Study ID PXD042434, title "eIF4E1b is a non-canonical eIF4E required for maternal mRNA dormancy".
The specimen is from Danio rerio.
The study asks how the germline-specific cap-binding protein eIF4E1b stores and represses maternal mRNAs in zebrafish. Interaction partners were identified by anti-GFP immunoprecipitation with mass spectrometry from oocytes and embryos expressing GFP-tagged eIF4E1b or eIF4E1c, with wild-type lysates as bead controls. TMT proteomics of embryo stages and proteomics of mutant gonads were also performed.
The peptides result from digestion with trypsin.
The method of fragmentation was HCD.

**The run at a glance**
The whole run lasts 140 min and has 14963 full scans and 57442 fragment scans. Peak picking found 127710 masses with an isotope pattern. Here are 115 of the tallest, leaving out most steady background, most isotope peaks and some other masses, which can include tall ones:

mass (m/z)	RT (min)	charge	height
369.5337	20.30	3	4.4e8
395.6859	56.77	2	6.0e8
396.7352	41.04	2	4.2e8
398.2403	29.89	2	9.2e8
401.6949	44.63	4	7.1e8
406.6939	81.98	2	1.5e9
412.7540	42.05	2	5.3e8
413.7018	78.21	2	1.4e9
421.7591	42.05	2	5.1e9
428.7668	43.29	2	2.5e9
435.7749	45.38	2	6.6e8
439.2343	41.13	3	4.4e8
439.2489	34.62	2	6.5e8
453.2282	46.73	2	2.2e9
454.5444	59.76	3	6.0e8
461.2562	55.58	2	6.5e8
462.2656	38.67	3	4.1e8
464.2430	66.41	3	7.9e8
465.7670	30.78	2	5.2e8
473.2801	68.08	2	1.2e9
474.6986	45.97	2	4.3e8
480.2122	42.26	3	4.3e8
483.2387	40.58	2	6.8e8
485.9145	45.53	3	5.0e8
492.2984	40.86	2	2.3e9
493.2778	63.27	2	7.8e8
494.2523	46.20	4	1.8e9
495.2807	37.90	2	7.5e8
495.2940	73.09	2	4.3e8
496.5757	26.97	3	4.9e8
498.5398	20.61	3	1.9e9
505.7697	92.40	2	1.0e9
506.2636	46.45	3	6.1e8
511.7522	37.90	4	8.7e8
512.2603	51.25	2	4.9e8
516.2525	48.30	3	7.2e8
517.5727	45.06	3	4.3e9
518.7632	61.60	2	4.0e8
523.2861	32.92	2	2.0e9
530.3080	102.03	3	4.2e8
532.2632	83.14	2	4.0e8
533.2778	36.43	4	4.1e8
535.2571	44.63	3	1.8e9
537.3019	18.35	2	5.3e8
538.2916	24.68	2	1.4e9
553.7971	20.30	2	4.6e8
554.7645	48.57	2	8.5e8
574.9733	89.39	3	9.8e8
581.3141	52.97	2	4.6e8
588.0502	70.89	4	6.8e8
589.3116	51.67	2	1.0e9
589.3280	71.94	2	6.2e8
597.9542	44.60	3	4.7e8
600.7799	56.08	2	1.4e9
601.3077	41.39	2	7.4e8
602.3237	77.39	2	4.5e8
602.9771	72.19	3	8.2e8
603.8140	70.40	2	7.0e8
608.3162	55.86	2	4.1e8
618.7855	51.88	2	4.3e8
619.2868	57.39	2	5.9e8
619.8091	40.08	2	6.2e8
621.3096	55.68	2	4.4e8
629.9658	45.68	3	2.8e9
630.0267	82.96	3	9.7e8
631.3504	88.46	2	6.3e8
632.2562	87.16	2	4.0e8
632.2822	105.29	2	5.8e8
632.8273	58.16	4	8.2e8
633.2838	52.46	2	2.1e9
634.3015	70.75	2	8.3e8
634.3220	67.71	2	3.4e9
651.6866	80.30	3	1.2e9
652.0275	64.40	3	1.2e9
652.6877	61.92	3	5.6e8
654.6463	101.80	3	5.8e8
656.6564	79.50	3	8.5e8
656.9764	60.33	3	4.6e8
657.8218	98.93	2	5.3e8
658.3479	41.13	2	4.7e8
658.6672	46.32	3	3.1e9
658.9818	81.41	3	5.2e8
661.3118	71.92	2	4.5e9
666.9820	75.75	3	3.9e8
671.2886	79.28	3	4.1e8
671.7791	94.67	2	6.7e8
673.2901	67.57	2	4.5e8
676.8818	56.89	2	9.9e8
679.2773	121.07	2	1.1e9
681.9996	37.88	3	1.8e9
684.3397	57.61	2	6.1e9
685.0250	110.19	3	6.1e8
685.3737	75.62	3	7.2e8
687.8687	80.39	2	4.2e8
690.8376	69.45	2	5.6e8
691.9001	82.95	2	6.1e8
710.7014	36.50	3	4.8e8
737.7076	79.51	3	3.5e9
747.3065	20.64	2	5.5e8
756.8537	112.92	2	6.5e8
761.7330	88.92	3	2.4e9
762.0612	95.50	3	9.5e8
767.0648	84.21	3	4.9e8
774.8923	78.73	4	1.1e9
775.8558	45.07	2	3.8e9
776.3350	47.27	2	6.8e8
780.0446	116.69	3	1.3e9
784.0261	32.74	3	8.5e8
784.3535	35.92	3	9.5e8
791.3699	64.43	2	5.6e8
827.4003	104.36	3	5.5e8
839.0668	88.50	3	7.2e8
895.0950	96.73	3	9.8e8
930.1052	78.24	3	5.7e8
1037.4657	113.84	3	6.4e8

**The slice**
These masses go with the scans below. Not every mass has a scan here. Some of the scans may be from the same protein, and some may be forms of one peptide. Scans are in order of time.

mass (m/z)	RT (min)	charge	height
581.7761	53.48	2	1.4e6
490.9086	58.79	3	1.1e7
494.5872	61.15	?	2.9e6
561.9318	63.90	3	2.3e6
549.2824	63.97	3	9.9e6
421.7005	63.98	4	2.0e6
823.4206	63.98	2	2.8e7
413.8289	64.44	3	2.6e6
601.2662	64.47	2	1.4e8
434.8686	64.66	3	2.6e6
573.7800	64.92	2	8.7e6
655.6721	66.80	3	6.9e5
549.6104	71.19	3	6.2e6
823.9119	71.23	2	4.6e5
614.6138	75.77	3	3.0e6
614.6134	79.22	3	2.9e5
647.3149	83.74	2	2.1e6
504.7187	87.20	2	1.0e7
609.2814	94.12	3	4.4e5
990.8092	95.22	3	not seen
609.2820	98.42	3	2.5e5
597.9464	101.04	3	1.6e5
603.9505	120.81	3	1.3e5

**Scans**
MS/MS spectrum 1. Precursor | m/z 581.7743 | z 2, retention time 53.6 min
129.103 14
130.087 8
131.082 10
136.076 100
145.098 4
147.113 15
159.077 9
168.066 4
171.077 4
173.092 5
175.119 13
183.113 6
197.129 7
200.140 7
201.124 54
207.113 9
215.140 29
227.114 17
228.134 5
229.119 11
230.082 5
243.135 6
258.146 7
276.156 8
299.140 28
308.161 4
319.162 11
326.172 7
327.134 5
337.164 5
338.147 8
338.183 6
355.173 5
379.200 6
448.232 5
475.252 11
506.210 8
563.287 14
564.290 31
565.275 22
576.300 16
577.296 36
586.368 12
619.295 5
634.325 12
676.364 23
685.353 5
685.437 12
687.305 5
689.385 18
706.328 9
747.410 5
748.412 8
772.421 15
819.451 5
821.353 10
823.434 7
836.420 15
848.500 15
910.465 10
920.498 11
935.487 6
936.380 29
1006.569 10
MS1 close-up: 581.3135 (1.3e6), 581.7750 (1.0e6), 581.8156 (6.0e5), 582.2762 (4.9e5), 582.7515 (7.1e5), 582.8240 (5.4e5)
Matches: {"YYM[Oxidation]LTGVGDK": "fair, 80%"}
Peak assignments: {"129.10": "y_1-H2O", "130.09": "y_1-NH3", "136.08": "Imm-Y", "147.11": "y_1", "258.15": "int(TGV)", "299.14": "a_2", "319.16": "y_3", "327.13": "b_2", "475.25": "y_5", "576.30": "y_6", "689.39": "y_7", "772.42": "y_8-CH4SO", "836.42": "y_8", "935.49": "y_9-CH4SO"}

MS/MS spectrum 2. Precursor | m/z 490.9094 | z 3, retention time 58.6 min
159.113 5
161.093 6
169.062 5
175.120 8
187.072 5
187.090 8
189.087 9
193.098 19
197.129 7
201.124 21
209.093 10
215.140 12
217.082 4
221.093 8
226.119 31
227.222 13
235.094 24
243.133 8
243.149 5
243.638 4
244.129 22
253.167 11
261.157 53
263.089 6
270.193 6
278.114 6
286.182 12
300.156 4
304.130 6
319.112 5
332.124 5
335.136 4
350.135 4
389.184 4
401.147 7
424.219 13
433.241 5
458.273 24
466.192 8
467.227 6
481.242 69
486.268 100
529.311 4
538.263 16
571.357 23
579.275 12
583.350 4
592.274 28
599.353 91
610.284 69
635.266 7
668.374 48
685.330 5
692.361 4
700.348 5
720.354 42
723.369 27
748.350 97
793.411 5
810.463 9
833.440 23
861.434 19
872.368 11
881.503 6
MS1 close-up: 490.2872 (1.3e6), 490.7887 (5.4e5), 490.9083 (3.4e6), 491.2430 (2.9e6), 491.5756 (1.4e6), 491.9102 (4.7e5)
Matches: {"LRSELC[+45.9877]LEGYNK": "good, 90%"}
Peak assignments: {"169.06": "int(EG-H2O)", "187.07": "int(EG)", "189.09": "int(SE-CO)", "193.10": "int(GY-CO)", "215.14": "int(EL-CO)", "217.08": "int(SE)", "221.09": "int(GY)", "235.09": "int(LC[+45.9877]-CO)", "243.13": "int(EL)", "243.64": "b_4^2", "244.13": "y_2-NH3", "253.17": "b_2-NH3", "261.16": "y_2", "263.09": "int(LC[+45.9877])", "270.19": "b_2", "278.11": "int(YN)", "300.16": "int(LEG)", "332.12": "int(EGY-H2O)", "335.14": "int(GYN)", "350.14": "int(EGY)", "424.22": "y_3", "458.27": "a_4", "481.24": "y_4", "486.27": "b_4", "571.36": "a_5", "592.27": "y_5-H2O", "599.35": "b_5", "610.28": "y_5", "720.35": "a_6", "723.37": "y_6", "748.35": "b_6", "833.44": "a_7", "861.43": "b_7", "872.37": "y_7"}

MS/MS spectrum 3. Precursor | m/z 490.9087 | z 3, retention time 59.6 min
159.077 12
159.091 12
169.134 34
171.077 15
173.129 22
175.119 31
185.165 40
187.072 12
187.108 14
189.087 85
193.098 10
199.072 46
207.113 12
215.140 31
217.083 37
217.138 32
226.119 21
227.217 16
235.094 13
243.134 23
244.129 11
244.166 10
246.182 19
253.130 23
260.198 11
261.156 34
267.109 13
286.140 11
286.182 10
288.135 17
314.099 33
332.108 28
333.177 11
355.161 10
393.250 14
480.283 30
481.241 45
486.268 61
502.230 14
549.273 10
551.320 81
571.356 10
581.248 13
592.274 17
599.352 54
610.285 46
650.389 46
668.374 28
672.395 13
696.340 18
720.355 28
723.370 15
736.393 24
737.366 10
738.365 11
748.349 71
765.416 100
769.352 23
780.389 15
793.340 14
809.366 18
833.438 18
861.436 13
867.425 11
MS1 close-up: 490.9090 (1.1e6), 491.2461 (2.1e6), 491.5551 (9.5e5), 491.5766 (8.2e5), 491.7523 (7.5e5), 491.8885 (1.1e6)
Same precursor as scan 2. The peaks in common include scan 2's b_4, b_5, b_6, b_7, y_2, y_4, y_5 and y_6.
Matches: {"LRSELC[+45.9877]LEGYNK": "good, 90%"}
Peak assignments: {"244.13": "y_2-NH3", "261.16": "y_2", "481.24": "y_4", "486.27": "b_4", "571.36": "a_5", "592.27": "y_5-H2O", "599.35": "b_5", "610.29": "y_5", "720.36": "a_6", "723.37": "y_6", "748.35": "b_6", "833.44": "a_7", "861.44": "b_7"}
Probable second peptide in the scan: DTDVASFVK, charge 2, m/z 491.25; its peaks: b_2 217.08, y_2 246.18, b_3 332.11, y_3 393.25, y_4 480.28, y_5 551.32, y_6 650.39, y_7 765.42

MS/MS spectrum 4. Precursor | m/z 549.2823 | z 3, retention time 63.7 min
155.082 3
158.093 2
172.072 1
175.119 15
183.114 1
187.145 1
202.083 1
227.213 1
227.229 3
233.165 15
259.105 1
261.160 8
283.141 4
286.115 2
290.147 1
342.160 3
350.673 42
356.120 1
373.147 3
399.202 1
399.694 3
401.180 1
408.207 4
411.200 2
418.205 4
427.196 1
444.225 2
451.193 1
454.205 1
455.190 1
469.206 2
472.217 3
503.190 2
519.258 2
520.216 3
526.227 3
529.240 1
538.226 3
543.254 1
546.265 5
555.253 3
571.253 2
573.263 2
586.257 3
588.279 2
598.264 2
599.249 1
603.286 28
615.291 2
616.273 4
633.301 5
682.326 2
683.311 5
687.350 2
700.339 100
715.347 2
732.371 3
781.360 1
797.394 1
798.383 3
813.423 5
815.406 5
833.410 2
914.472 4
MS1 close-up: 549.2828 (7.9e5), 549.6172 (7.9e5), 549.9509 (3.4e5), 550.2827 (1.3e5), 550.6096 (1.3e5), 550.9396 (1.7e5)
Matches: {"FLSNGNVTIPGQQDR": "firm, 99%"}
Peak assignments: {"155.08": "int(PG)", "158.09": "y_1-NH3", "172.07": "int(NG)", "175.12": "y_1", "202.08": "int(SN)", "233.17": "a_2", "259.11": "int(SNG)", "261.16": "b_2", "283.14": "int(PGQ)", "286.12": "int(NGN)", "290.15": "y_2", "342.16": "y_6-NH3^2", "350.67": "y_6^2", "373.15": "int(SNGN)", "401.18": "y_3-NH3", "411.20": "int(PGQQ)", "418.21": "y_3", "444.23": "b_4-H2O", "519.26": "b_5", "526.23": "int(PGQQD)", "529.24": "y_4-NH3", "546.27": "y_4", "586.26": "y_5-NH3", "603.29": "y_5", "615.29": "b_6-H2O", "616.27": "b_6-NH3", "633.30": "b_6", "682.33": "y_6-H2O", "683.31": "y_6-NH3", "700.34": "y_6", "715.35": "b_7-NH3", "732.37": "b_7", "813.42": "y_7", "815.41": "b_8-H2O", "833.41": "b_8", "914.47": "y_8"}

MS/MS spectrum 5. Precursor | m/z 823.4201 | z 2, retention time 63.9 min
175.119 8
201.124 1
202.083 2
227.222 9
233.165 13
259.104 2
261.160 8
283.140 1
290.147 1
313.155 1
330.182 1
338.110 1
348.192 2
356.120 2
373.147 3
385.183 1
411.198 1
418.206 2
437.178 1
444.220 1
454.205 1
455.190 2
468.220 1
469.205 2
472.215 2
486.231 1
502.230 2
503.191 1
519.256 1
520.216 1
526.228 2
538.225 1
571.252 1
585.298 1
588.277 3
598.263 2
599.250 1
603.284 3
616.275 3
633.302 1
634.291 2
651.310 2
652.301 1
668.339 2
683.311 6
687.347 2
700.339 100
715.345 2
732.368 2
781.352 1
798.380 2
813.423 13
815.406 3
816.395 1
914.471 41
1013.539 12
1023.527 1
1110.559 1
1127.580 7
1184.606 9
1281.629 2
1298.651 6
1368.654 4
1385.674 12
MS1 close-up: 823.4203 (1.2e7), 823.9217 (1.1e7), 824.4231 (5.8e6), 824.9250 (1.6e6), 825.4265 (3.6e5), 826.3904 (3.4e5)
Same neutral mass as scan 4, at another charge and at about the same time. Shared peaks include scan 4's b_7, y_1, y_2, y_3, y_5, y_6, y_7 and y_8.
Matches: {"FLSNGNVTIPGQQDR": "firm, 99%"}
Peak assignments: {"175.12": "y_1", "201.12": "int(LS)", "202.08": "int(SN)", "233.17": "a_2", "259.10": "int(SNG)", "261.16": "b_2", "283.14": "int(PGQ)", "290.15": "y_2", "330.18": "b_3-H2O", "348.19": "b_3", "373.15": "int(SNGN)", "385.18": "int(NGNV)", "411.20": "int(PGQQ)", "418.21": "y_3", "502.23": "b_5-NH3", "519.26": "b_5", "526.23": "int(PGQQD)", "603.28": "y_5", "616.28": "b_6-NH3", "633.30": "b_6", "683.31": "y_6-NH3", "700.34": "y_6", "715.35": "b_7-NH3", "732.37": "b_7", "813.42": "y_7", "815.41": "b_8-H2O", "816.40": "b_8-NH3", "914.47": "y_8", "1013.54": "y_9", "1110.56": "y_10-NH3", "1127.58": "y_10", "1184.61": "y_11", "1281.63": "y_12-NH3", "1298.65": "y_12", "1368.65": "y_13-NH3", "1385.67": "y_13"}

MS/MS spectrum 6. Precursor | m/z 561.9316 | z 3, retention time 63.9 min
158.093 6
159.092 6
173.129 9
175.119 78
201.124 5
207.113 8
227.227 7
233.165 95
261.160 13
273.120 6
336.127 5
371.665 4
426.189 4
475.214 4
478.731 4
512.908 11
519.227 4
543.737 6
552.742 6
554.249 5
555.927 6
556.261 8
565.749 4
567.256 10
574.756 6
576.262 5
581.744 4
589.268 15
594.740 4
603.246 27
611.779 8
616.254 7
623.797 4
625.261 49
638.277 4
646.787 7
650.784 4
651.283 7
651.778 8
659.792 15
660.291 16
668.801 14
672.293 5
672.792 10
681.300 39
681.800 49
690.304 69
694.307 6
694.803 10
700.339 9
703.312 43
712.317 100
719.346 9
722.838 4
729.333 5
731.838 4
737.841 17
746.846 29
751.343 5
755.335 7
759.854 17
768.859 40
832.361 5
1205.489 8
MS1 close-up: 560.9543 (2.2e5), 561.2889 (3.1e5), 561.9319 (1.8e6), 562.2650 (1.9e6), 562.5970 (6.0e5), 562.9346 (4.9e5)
Matches: no peptide assigned

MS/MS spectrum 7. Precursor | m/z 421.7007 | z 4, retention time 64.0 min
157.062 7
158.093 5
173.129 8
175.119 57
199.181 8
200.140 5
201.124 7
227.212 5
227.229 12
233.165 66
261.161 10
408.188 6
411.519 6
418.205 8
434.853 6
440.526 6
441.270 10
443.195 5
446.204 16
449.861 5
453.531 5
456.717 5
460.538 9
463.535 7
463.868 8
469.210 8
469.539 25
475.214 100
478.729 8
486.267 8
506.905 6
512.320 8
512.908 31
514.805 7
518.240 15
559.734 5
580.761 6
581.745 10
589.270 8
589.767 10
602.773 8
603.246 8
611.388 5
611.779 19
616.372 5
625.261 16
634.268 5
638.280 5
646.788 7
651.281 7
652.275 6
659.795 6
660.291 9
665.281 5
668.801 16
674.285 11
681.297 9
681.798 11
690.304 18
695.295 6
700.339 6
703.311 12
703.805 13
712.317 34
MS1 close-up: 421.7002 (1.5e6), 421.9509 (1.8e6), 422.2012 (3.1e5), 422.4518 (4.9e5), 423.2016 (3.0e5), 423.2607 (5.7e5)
Matches: unassigned

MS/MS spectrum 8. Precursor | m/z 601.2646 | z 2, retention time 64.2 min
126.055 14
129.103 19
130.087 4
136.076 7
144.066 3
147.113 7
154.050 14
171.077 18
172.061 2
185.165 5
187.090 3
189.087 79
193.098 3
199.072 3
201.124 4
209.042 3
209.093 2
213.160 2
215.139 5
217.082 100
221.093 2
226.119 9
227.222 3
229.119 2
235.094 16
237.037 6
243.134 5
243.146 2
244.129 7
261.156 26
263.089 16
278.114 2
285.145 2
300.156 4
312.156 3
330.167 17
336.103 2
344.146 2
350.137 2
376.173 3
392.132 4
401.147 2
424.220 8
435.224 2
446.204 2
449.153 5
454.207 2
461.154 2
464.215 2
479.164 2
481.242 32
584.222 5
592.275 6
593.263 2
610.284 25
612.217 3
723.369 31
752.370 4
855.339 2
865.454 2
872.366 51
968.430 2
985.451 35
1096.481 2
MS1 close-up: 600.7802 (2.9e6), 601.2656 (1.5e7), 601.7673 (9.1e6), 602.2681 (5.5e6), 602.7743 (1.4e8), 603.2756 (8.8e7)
Against scan 3, this peptide measures about 269.19 Da lighter. The peaks in common include that scan's y_2, y_4, y_5 and y_6. Moved by the same mass: that scan's b_4 to 217.08 (b_2 here), b_5 to 330.17 (b_3 here), b_6 to 479.16 (b_4 here).
Matches: {"SELC[+45.9877]LEGYNK": "good, 90%"}
Peak assignments: {"129.10": "y_1-H2O", "130.09": "y_1-NH3", "136.08": "Imm-Y", "147.11": "y_1", "189.09": "a_2", "193.10": "int(GY-CO)", "199.07": "b_2-H2O", "215.14": "int(EL-CO)", "217.08": "b_2", "221.09": "int(GY)", "235.09": "int(LC[+45.9877]-CO)", "243.13": "int(EL)", "243.15": "y_2-H2O", "244.13": "y_2-NH3", "261.16": "y_2", "263.09": "int(LC[+45.9877])", "278.11": "int(YN)", "300.16": "int(LEG)", "312.16": "b_3-H2O", "330.17": "b_3", "350.14": "int(EGY)", "376.17": "int(LC[+45.9877]L)", "392.13": "int(ELC[+45.9877])", "424.22": "y_3", "449.15": "int(C[+45.9877]LEG)", "461.15": "b_4-H2O", "464.22": "y_4-NH3", "479.16": "b_4", "481.24": "y_4", "592.28": "y_5-H2O", "593.26": "y_5-NH3", "610.28": "y_5", "723.37": "y_6", "855.34": "y_7-NH3", "872.37": "y_7", "968.43": "y_8-NH3", "985.45": "y_8", "1096.48": "y_9-H2O"}

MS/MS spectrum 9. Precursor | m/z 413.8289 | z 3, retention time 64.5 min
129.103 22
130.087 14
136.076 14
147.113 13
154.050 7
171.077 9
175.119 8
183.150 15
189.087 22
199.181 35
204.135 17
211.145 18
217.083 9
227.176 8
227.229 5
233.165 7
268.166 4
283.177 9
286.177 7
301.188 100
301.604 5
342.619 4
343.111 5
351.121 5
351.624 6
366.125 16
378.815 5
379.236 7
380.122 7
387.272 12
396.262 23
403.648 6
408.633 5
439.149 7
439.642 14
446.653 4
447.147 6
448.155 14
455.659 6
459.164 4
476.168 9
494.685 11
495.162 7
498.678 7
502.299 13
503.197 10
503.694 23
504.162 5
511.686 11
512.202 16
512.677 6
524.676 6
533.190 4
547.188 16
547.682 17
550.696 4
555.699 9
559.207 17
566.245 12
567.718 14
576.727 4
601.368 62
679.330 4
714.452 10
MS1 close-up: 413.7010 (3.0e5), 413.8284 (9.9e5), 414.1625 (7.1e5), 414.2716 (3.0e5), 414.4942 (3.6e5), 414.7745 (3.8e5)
Matches: {"SELC[Methylthio]LEGYNK + a calcium ion in place of two protons (+37.947 Da) (site open)": "speculative, 30%"}
Peak assignments: {"129.10": "y_1-H2O", "130.09": "y_1-NH3", "136.08": "Imm-Y", "147.11": "y_1", "189.09": "a_2", "217.08": "b_2", "446.65": "y_7-H2O^2", "447.15": "y_7-NH3^2", "455.66": "y_7^2", "503.20": "y_8-H2O^2", "503.69": "y_8-NH3^2", "512.20": "y_8^2", "567.72": "y_9-H2O^2", "576.73": "y_9^2"}

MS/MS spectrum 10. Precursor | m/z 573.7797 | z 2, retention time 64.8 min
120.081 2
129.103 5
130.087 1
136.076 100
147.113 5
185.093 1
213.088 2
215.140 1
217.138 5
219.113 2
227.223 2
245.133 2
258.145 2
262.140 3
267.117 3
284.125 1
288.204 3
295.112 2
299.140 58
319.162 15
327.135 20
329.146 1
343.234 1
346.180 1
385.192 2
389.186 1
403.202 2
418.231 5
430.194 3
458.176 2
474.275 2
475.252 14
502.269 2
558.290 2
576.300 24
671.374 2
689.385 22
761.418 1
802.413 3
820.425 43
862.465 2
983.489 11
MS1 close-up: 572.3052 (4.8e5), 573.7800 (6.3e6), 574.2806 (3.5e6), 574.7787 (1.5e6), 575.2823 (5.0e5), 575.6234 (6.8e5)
Matches: {"YYMLTGVGDK": "firm, 99%"}
Peak assignments: {"129.10": "y_1-H2O", "130.09": "y_1-NH3", "136.08": "Imm-Y", "147.11": "y_1", "215.14": "int(LT)", "217.14": "int(ML-CO)", "245.13": "int(ML)", "258.15": "int(TGV)", "262.14": "y_2", "267.12": "int(YM-CO)", "295.11": "int(YM)", "299.14": "a_2", "319.16": "y_3", "327.14": "b_2", "329.15": "int(GVGD)", "346.18": "int(MLT)", "403.20": "int(MLTG)", "418.23": "y_4", "458.18": "b_3", "475.25": "y_5", "558.29": "y_6-H2O", "576.30": "y_6", "671.37": "y_7-H2O", "689.39": "y_7", "802.41": "y_8-H2O", "820.43": "y_8", "983.49": "y_9"}

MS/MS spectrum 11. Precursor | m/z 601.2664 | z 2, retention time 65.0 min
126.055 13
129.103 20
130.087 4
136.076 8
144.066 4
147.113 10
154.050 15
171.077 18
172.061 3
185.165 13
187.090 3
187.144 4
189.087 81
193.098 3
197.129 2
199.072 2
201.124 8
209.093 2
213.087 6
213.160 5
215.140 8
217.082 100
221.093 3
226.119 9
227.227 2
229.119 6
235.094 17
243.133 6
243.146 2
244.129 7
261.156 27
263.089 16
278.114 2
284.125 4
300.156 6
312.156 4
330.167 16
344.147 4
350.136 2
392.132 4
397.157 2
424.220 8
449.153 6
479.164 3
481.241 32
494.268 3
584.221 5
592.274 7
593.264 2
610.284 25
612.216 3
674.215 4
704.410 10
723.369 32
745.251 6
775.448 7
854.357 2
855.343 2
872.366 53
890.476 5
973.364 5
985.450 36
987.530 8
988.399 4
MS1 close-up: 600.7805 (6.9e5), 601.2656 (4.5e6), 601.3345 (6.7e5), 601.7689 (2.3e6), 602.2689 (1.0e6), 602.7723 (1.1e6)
The same precursor as scan 8. Shared peaks include scan 8's y_1, y_2, y_3, y_4, y_5, y_6, y_7 and y_8.
Matches: {"SELC[+45.9877]LEGYNK": "good, 90%"}
Peak assignments: {"129.10": "y_1-H2O", "130.09": "y_1-NH3", "136.08": "Imm-Y", "147.11": "y_1", "189.09": "a_2", "193.10": "int(GY-CO)", "199.07": "b_2-H2O", "215.14": "int(EL-CO)", "217.08": "b_2", "221.09": "int(GY)", "235.09": "int(LC[+45.9877]-CO)", "243.13": "int(EL)", "243.15": "y_2-H2O", "244.13": "y_2-NH3", "261.16": "y_2", "263.09": "int(LC[+45.9877])", "278.11": "int(YN)", "300.16": "int(LEG)", "312.16": "b_3-H2O", "330.17": "b_3", "350.14": "int(EGY)", "392.13": "int(ELC[+45.9877])", "424.22": "y_3", "449.15": "int(C[+45.9877]LEG)", "479.16": "b_4", "481.24": "y_4", "592.27": "y_5-H2O", "610.28": "y_5", "723.37": "y_6", "854.36": "y_7-H2O", "855.34": "y_7-NH3", "872.37": "y_7", "985.45": "y_8"}

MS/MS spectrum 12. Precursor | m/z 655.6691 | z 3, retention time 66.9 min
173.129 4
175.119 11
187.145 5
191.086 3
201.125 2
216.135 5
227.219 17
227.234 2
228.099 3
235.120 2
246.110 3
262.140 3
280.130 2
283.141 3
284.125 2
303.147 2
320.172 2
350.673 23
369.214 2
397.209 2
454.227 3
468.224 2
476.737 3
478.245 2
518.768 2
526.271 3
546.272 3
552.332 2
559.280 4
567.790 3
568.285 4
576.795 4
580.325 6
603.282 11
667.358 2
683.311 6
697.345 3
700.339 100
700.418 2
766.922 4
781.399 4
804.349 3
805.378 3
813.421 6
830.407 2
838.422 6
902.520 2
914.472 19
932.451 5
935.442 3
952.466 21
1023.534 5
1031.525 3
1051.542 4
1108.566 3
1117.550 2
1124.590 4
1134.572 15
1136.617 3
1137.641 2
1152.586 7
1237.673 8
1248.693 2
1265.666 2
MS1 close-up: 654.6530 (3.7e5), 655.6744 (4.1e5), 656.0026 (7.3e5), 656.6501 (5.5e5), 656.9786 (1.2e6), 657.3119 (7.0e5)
Compared with scan 5, this peptide measures about 319.16 Da heavier. The peaks in common include that scan's y_1, y_5, y_6, y_7 and y_8. Moved by the same mass: that scan's b_2 to 580.33 (b_4 here), b_3 to 667.36 (b_5 here), b_5 to 838.42 (b_7 here), b_6 to 952.47 (b_8 here), b_7 to 1051.54 (b_9 here).
Matches: {"YRFLSNGNVTIPGQQDR": "firm, 99%"}
Peak assignments: {"173.13": "int(LS-CO)", "175.12": "y_1", "201.13": "int(LS)", "283.14": "int(PGQ)", "303.15": "b_2-NH3", "320.17": "b_2", "350.67": "y_6^2", "369.21": "int(TIPG)", "468.22": "b_8-NH3^2", "476.74": "b_8^2", "526.27": "b_9^2", "552.33": "a_4", "567.79": "b_10-H2O^2", "568.29": "b_10-NH3^2", "576.80": "b_10^2", "580.33": "b_4", "603.28": "y_5", "667.36": "b_5", "683.31": "y_6-NH3", "700.34": "y_6", "781.40": "b_6", "813.42": "y_7", "838.42": "b_7", "914.47": "y_8", "935.44": "b_8-NH3", "952.47": "b_8", "1023.53": "a_9", "1051.54": "b_9", "1124.59": "a_10", "1134.57": "b_10-H2O", "1152.59": "b_10", "1237.67": "a_11", "1265.67": "b_11"}

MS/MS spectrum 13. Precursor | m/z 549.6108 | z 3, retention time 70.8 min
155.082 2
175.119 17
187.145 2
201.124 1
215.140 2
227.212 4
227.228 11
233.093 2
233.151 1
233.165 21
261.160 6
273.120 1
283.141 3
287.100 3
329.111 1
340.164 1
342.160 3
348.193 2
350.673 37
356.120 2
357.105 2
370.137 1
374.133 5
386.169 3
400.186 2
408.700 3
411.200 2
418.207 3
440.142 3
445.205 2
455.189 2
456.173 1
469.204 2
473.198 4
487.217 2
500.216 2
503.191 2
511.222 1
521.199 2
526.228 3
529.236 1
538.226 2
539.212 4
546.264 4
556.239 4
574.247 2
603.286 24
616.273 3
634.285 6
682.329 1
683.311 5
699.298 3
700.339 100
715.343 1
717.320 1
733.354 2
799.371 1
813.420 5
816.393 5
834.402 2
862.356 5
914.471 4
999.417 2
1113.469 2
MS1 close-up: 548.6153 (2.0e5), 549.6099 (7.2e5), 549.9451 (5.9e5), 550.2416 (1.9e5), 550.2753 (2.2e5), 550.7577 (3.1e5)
Against scan 5, the neutral mass is about 0.98 Da heavier. Recurring here: scan 5's b_2, b_3, y_1, y_3, y_5, y_6, y_7 and y_8. Moved by the same mass: scan 5's b_6 to 634.29, b_7 to 733.35.
Matches: {"FLSN[Deamidated]GNVTIPGQQDR": "fair, 75%", "FLSNGN[Deamidated]VTIPGQQDR": "speculative, 20%"}
Too few site-determining ions to place the modification firmly.
Peak assignments for the first candidate: {"155.08": "int(PG)", "175.12": "y_1", "187.15": "int(TI-CO)", "201.12": "int(LS)", "215.14": "int(TI)", "233.17": "a_2", "261.16": "b_2", "273.12": "y_2-NH3", "283.14": "int(PGQ)", "287.10": "int(N[Deamidated]GN)", "342.16": "y_6-NH3^2", "348.19": "b_3", "350.67": "y_6^2", "374.13": "int(SN[Deamidated]GN)", "386.17": "int(N[Deamidated]GNV)", "411.20": "int(PGQQ)", "418.21": "y_3", "445.21": "b_4-H2O", "526.23": "int(PGQQD)", "529.24": "y_4-NH3", "546.26": "y_4", "603.29": "y_5", "616.27": "b_6-H2O", "634.29": "b_6", "682.33": "y_6-H2O", "683.31": "y_6-NH3", "700.34": "y_6", "715.34": "b_7-H2O", "733.35": "b_7", "813.42": "y_7", "816.39": "b_8-H2O", "834.40": "b_8", "914.47": "y_8"}

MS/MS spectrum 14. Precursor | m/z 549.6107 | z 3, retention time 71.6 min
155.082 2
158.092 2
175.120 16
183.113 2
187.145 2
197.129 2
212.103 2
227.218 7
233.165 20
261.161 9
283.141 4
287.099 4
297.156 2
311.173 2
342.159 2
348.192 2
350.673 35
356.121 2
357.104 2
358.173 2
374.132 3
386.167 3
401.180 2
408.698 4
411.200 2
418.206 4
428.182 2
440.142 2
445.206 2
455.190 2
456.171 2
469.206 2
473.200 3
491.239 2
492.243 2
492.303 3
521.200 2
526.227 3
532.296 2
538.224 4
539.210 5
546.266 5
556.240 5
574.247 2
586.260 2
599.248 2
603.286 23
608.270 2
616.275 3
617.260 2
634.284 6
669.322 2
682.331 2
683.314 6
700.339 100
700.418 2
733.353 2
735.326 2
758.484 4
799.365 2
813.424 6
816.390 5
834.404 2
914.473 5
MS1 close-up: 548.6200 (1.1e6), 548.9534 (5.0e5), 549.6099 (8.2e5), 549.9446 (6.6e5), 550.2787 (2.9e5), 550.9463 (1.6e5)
Against scan 5, this peptide measures about 0.98 Da heavier. The peaks in common include scan 5's b_2, b_3, y_1, y_3, y_5, y_6, y_7 and y_8. Moved by the same mass: that scan's b_6 to 634.28, b_7 to 733.35.
Matches: {"FLSN[Deamidated]GNVTIPGQQDR": "good, 85%", "FLSNGN[Deamidated]VTIPGQQDR": "speculative, 10%"}
Too few site-determining ions to place the modification firmly.
Peak assignments for the first candidate: {"155.08": "int(PG)", "158.09": "y_1-NH3", "175.12": "y_1", "233.17": "a_2", "261.16": "b_2", "283.14": "int(PGQ)", "287.10": "int(N[Deamidated]GN)", "342.16": "y_6-NH3^2", "348.19": "b_3", "350.67": "y_6^2", "374.13": "int(SN[Deamidated]GN)", "386.17": "int(N[Deamidated]GNV)", "401.18": "y_3-NH3", "411.20": "int(PGQQ)", "418.21": "y_3", "445.21": "b_4-H2O", "526.23": "int(PGQQD)", "546.27": "y_4", "586.26": "y_5-NH3", "603.29": "y_5", "616.28": "b_6-H2O", "617.26": "b_6-NH3", "634.28": "b_6", "682.33": "y_6-H2O", "683.31": "y_6-NH3", "700.34": "y_6", "733.35": "b_7", "813.42": "y_7", "816.39": "b_8-H2O", "834.40": "b_8", "914.47": "y_8"}

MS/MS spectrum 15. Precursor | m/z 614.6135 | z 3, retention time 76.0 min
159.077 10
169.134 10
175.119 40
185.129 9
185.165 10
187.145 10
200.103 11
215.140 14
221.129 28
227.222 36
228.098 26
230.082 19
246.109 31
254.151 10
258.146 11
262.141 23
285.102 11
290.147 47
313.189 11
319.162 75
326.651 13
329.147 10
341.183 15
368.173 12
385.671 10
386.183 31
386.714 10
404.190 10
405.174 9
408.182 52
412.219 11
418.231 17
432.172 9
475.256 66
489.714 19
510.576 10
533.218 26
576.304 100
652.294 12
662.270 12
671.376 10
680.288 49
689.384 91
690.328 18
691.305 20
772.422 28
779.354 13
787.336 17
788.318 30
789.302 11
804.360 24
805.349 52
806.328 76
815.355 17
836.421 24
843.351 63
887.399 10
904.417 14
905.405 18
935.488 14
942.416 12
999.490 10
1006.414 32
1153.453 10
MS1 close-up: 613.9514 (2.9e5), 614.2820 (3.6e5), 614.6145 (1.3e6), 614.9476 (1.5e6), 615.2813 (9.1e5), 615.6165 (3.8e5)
Against scan 10, the neutral mass is about 695.27 Da heavier. The peaks in common include scan 10's y_2, y_3, y_4, y_5, y_6 and y_7. Moved by the same mass: that scan's b_3 to 1153.45 (b_8 here).
Matches: {"TFHM[Oxidation]FYYM[Oxidation]LTGVGDK": "firm, 99%"}
Peak assignments: {"159.08": "int(TG)", "187.15": "int(LT-CO)", "215.14": "int(LT)", "221.13": "a_2", "258.15": "int(TGV)", "262.14": "y_2", "285.10": "int(HM[Oxidation])", "319.16": "y_3", "329.15": "int(GVGD)", "368.17": "b_3-H2O", "386.18": "b_3", "418.23": "y_4", "432.17": "int(FHM[Oxidation])", "475.26": "y_5", "533.22": "b_4", "576.30": "y_6", "652.29": "a_5", "671.38": "y_7-H2O", "680.29": "b_5", "689.38": "y_7", "772.42": "y_8-CH4SO", "779.35": "b_6-CH4SO", "815.36": "a_6", "836.42": "y_8", "843.35": "b_6", "935.49": "y_9-CH4SO", "942.42": "b_7-CH4SO", "999.49": "y_9", "1006.41": "b_7", "1153.45": "b_8"}

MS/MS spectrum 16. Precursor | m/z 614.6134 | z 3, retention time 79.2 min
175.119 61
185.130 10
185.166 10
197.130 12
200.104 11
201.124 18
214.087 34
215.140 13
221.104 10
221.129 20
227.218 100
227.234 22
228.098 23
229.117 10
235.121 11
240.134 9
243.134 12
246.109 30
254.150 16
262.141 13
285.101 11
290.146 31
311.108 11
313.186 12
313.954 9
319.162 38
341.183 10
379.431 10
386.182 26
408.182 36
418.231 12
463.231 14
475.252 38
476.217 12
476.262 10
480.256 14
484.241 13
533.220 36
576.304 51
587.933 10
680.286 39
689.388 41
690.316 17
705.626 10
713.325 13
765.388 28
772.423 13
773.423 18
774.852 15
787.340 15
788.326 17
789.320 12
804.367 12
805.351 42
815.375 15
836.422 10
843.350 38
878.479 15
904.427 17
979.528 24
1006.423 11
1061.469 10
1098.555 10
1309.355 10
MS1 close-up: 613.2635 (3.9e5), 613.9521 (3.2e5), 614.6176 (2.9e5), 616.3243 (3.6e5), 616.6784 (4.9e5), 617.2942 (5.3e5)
Same precursor as scan 15, but 3 min later. Recurring here: scan 15's b_7, y_2, y_3, y_4, y_5, y_6, y_7 and y_8.
Matches: {"TFHM[Oxidation]FYYM[Oxidation]LTGVGDK": "firm, 99%"}
Peak assignments: {"221.13": "a_2", "262.14": "y_2", "319.16": "y_3", "386.18": "b_3", "418.23": "y_4", "475.25": "y_5", "533.22": "b_4", "576.30": "y_6", "680.29": "b_5", "689.39": "y_7", "772.42": "y_8-CH4SO", "836.42": "y_8", "843.35": "b_6", "1006.42": "b_7", "1098.56": "y_10-CH4SO"}

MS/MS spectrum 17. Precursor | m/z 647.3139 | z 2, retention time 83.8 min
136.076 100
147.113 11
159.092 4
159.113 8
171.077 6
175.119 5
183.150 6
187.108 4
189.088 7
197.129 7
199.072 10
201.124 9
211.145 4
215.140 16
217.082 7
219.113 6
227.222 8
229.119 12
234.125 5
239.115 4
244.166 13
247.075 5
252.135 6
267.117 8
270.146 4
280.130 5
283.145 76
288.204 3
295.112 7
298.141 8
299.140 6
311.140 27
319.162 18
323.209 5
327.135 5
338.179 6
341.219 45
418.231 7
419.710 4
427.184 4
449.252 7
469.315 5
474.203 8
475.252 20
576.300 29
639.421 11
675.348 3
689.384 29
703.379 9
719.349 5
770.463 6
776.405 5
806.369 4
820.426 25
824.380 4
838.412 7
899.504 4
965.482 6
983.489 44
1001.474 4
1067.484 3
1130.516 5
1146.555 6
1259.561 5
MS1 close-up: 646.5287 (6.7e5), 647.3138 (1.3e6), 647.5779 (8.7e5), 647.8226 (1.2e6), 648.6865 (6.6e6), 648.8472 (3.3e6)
Relative to scan 10, the neutral mass is about 147.07 Da heavier. Recurring here: scan 10's y_1, y_3, y_4, y_5, y_6, y_7, y_8 and y_9. Moved by the same mass: scan 10's b_2 to 474.20 (b_3 here).
Matches: {"FYYMLTGVGDK": "firm, 99%"}
Peak assignments: {"136.08": "Imm-Y", "147.11": "y_1", "197.13": "int(LT-H2O)", "215.14": "int(LT)", "267.12": "int(YM-CO)", "283.15": "a_2", "295.11": "int(YM)", "299.14": "int(YY-CO)", "311.14": "b_2", "319.16": "y_3", "327.14": "int(YY)", "418.23": "y_4", "474.20": "b_3", "475.25": "y_5", "576.30": "y_6", "689.38": "y_7", "820.43": "y_8", "965.48": "y_9-H2O", "983.49": "y_9", "1146.56": "y_10"}

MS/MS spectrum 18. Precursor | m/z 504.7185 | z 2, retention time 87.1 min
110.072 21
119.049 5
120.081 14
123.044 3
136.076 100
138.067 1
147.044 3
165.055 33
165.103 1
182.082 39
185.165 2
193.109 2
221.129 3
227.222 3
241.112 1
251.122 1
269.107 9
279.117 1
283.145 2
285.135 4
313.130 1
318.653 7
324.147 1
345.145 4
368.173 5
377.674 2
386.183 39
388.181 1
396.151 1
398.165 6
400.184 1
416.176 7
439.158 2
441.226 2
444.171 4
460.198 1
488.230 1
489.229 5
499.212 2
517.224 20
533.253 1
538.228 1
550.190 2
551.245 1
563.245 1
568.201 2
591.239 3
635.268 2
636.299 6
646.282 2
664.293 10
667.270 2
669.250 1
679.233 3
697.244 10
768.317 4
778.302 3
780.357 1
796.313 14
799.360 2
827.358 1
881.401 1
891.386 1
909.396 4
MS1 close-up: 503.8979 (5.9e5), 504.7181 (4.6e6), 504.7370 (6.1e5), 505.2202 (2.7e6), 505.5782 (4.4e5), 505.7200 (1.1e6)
Matches: {"TFHMFYY": "good, 90%"}
Peak assignments: {"110.07": "Imm-H", "120.08": "Imm-F", "136.08": "Imm-Y", "182.08": "y_1", "221.13": "a_2", "241.11": "int(HM-CO)", "251.12": "int(MF-CO)", "269.11": "int(HM)", "279.12": "int(MF)", "285.14": "int(FH)", "345.15": "y_2", "368.17": "b_3-H2O", "386.18": "b_3", "416.18": "int(FHM)", "489.23": "a_4", "499.21": "b_4-H2O", "517.22": "b_4", "563.25": "int(FHMF)", "636.30": "a_5", "646.28": "b_5-H2O", "664.29": "b_5", "799.36": "a_6", "827.36": "b_6"}

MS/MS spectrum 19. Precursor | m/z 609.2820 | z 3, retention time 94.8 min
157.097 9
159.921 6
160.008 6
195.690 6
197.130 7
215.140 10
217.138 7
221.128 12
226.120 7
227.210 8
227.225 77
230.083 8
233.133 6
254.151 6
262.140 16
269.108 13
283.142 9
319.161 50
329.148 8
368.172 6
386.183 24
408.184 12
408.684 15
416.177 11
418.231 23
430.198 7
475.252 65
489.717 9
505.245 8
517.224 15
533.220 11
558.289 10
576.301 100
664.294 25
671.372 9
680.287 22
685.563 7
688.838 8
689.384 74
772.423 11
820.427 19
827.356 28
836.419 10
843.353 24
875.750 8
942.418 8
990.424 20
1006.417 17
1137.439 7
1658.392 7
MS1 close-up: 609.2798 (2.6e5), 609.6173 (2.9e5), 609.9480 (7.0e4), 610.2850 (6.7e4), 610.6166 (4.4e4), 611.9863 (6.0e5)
Relative to scan 16, this peptide measures about 15.99 Da lighter. Recurring here: that scan's b_6, b_7, y_2, y_3, y_4, y_5, y_6 and y_7. Moved by the same mass: scan 16's y_8 to 820.43.
Matches: {"TFHM[Oxidation]FYYMLTGVGDK": "tentative, 60%", "TFHMFYYM[Oxidation]LTGVGDK": "tentative, 40%"}
Too few site-determining ions to place the modification firmly.
Peak assignments for the first candidate: {"157.10": "int(GV)", "197.13": "int(LT-H2O)", "215.14": "int(LT)", "221.13": "a_2", "262.14": "y_2", "319.16": "y_3", "329.15": "int(GVGD)", "368.17": "b_3-H2O", "386.18": "b_3", "418.23": "y_4", "475.25": "y_5", "533.22": "b_4", "558.29": "y_6-H2O", "576.30": "y_6", "671.37": "y_7-H2O", "680.29": "b_5", "689.38": "y_7", "820.43": "y_8", "843.35": "b_6", "942.42": "b_7-CH4SO", "1006.42": "b_7"}

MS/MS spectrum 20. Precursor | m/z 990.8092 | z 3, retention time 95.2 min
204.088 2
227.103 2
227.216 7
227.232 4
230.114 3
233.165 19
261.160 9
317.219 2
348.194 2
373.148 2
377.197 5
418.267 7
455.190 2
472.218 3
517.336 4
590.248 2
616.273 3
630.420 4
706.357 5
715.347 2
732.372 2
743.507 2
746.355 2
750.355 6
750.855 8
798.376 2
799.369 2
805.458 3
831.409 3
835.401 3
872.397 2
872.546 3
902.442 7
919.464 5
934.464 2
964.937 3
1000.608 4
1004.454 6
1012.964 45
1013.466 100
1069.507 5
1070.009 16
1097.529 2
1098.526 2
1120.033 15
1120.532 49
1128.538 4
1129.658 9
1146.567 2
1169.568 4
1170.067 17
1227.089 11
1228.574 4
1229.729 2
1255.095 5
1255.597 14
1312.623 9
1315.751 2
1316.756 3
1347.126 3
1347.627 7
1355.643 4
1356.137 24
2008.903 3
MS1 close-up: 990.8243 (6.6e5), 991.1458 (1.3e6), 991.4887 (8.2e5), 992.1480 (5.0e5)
Compared with scan 5, the neutral mass is about 1324.58 Da heavier. Recurring here: that scan's b_2, b_3 and b_7.
Matches: {"FLSNGNVTIPGQQDRDMYVETVEAMR": "firm, 99%"}
Peak assignments: {"233.17": "a_2", "261.16": "b_2", "348.19": "b_3", "373.15": "int(SNGN)", "377.20": "y_3", "616.27": "b_6-NH3", "706.36": "y_6", "715.35": "b_7-NH3", "732.37": "b_7", "750.36": "y_12^2", "750.86": "y_12^2 iso1", "835.40": "y_7", "934.46": "y_8", "1004.45": "y_17-NH3^2", "1012.96": "y_17^2", "1013.47": "y_17^2 iso1", "1069.51": "y_18^2", "1097.53": "y_9", "1098.53": "y_9 iso1", "1120.03": "y_19^2", "1169.57": "y_20^2", "1228.57": "y_10", "1255.10": "y_22^2", "1255.60": "y_22^2 iso1", "1347.13": "y_24-NH3^2", "1347.63": "y_24-NH3^2 iso1", "1355.64": "y_24^2"}
Probable second peptide in the scan: QTAPIHAEAPEFTDM[Oxidation]SVEQEILVTGIK, charge 3, m/z 990.83; its peaks: b_2 230.11, y_3 317.22, y_4 418.27, y_5 517.34, y_6 630.42, y_7 743.51, y_8 872.55, b_9 919.46, y_9 1000.61, y_12 1315.75

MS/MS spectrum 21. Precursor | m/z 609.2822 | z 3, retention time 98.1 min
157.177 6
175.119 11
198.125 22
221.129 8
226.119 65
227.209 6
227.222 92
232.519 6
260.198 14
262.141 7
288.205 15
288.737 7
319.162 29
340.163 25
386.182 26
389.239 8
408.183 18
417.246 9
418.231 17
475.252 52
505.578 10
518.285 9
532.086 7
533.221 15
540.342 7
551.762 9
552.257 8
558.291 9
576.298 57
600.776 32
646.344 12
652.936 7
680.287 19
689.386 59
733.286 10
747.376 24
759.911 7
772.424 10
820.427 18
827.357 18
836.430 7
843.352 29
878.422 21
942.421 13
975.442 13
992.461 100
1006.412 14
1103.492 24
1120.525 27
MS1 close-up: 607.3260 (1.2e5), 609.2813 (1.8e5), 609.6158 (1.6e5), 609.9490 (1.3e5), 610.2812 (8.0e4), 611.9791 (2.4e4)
Against scan 16, this peptide measures about 15.99 Da lighter. The peaks in common include that scan's b_6, b_7, y_2, y_3, y_4, y_5, y_6 and y_7. Shifted by that mass: scan 16's y_8 to 820.43.
Matches: {"TFHM[Oxidation]FYYMLTGVGDK": "firm, 99%"}
Peak assignments: {"221.13": "a_2", "262.14": "y_2", "319.16": "y_3", "386.18": "b_3", "418.23": "y_4", "475.25": "y_5", "533.22": "b_4", "558.29": "y_6-H2O", "576.30": "y_6", "680.29": "b_5", "689.39": "y_7", "820.43": "y_8", "843.35": "b_6", "942.42": "b_7-CH4SO", "1006.41": "b_7"}

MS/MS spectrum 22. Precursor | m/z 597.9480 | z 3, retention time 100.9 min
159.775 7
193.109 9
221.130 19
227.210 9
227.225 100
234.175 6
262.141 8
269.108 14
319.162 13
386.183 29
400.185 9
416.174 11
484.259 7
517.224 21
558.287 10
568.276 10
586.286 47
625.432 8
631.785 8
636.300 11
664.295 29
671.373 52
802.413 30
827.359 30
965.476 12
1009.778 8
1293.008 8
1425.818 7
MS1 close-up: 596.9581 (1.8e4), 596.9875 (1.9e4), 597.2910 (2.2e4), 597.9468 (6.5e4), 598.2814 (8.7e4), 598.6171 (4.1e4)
Relative to scan 21, this peptide measures about 34.00 Da lighter. Recurring here: that scan's b_3, y_2 and y_3.
Matches: {"TFHMFYYMLT[Dehydrated]GVGDK": "good, 85%"}
Peak assignments: {"221.13": "a_2", "262.14": "y_2", "269.11": "int(HM)", "319.16": "y_3", "386.18": "b_3", "416.17": "int(FHM)", "517.22": "b_4", "558.29": "y_6", "636.30": "a_5", "664.30": "b_5", "671.37": "y_7", "802.41": "y_8", "827.36": "b_6", "965.48": "y_9"}

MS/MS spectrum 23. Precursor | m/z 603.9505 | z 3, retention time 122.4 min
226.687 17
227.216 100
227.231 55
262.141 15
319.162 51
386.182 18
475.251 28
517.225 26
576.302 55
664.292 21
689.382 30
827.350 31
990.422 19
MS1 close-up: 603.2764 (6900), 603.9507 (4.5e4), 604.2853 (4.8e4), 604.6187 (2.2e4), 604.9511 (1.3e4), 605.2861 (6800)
Compared with scan 21, the neutral mass is about 16.00 Da lighter. Shared peaks include scan 21's b_3, y_2, y_3, y_5, y_6 and y_7. Shifted by that mass: scan 21's b_4 to 517.23, b_5 to 664.29, b_6 to 827.35, b_7 to 990.42.
Matches: {"TFHMFYYMLTGVGDK": "firm, 99%"}
Peak assignments: {"262.14": "y_2", "319.16": "y_3", "386.18": "b_3", "475.25": "y_5", "517.23": "b_4", "576.30": "y_6", "664.29": "b_5", "689.38": "y_7", "827.35": "b_6", "990.42": "b_7"}

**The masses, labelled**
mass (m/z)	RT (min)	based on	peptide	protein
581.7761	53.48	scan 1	YYM[Oxidation]LTGVGDK (uncertain)	myh9b, if the peptide is right
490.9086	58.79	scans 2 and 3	LRSELC[+45.9877]LEGYNK	myh9b
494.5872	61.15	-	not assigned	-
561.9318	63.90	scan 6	not assigned	-
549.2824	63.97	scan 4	FLSNGNVTIPGQQDR	myh9b
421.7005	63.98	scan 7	not assigned	-
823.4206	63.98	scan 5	FLSNGNVTIPGQQDR	myh9b
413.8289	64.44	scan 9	SELC[Methylthio]LEGYNK, carrying a calcium ion in place of two protons (+37.947 Da) at an undetermined site (only a guess)	myh9b, if the peptide is right
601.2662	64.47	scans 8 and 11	SELC[+45.9877]LEGYNK	myh9b
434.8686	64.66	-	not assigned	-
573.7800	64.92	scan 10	YYMLTGVGDK	myh9b
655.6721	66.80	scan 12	YRFLSNGNVTIPGQQDR	myh9b
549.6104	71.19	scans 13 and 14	FLSN[Deamidated]GNVTIPGQQDR (site uncertain)	myh9b
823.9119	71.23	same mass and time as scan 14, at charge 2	FLSN[Deamidated]GNVTIPGQQDR (site uncertain)	myh9b
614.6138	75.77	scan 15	TFHM[Oxidation]FYYM[Oxidation]LTGVGDK	myh9b
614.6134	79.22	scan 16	TFHM[Oxidation]FYYM[Oxidation]LTGVGDK	myh9b
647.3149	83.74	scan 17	FYYMLTGVGDK	myh9b
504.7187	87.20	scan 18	TFHMFYY	myh9b
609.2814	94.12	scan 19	TFHM[Oxidation]FYYMLTGVGDK (site uncertain)	myh9b
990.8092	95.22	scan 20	FLSNGNVTIPGQQDRDMYVETVEAMR	myh9b
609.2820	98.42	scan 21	TFHM[Oxidation]FYYMLTGVGDK	myh9b
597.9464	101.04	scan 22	TFHMFYYMLT[Dehydrated]GVGDK	myh9b
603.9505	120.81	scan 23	TFHMFYYMLTGVGDK	myh9b

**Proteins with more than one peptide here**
- Scans 2, 3, 4, 5, 8, 10, 11, 12, 13, 14, 15, 16, 17, 18, 19, 20, 21, 22 and 23: 9 peptides of Myosin-9 isoform X1 (myh9b, A0AC58J082). These scans cover residues 278-332 of its 1960 residues. Scans 1 and 9 may belong here too.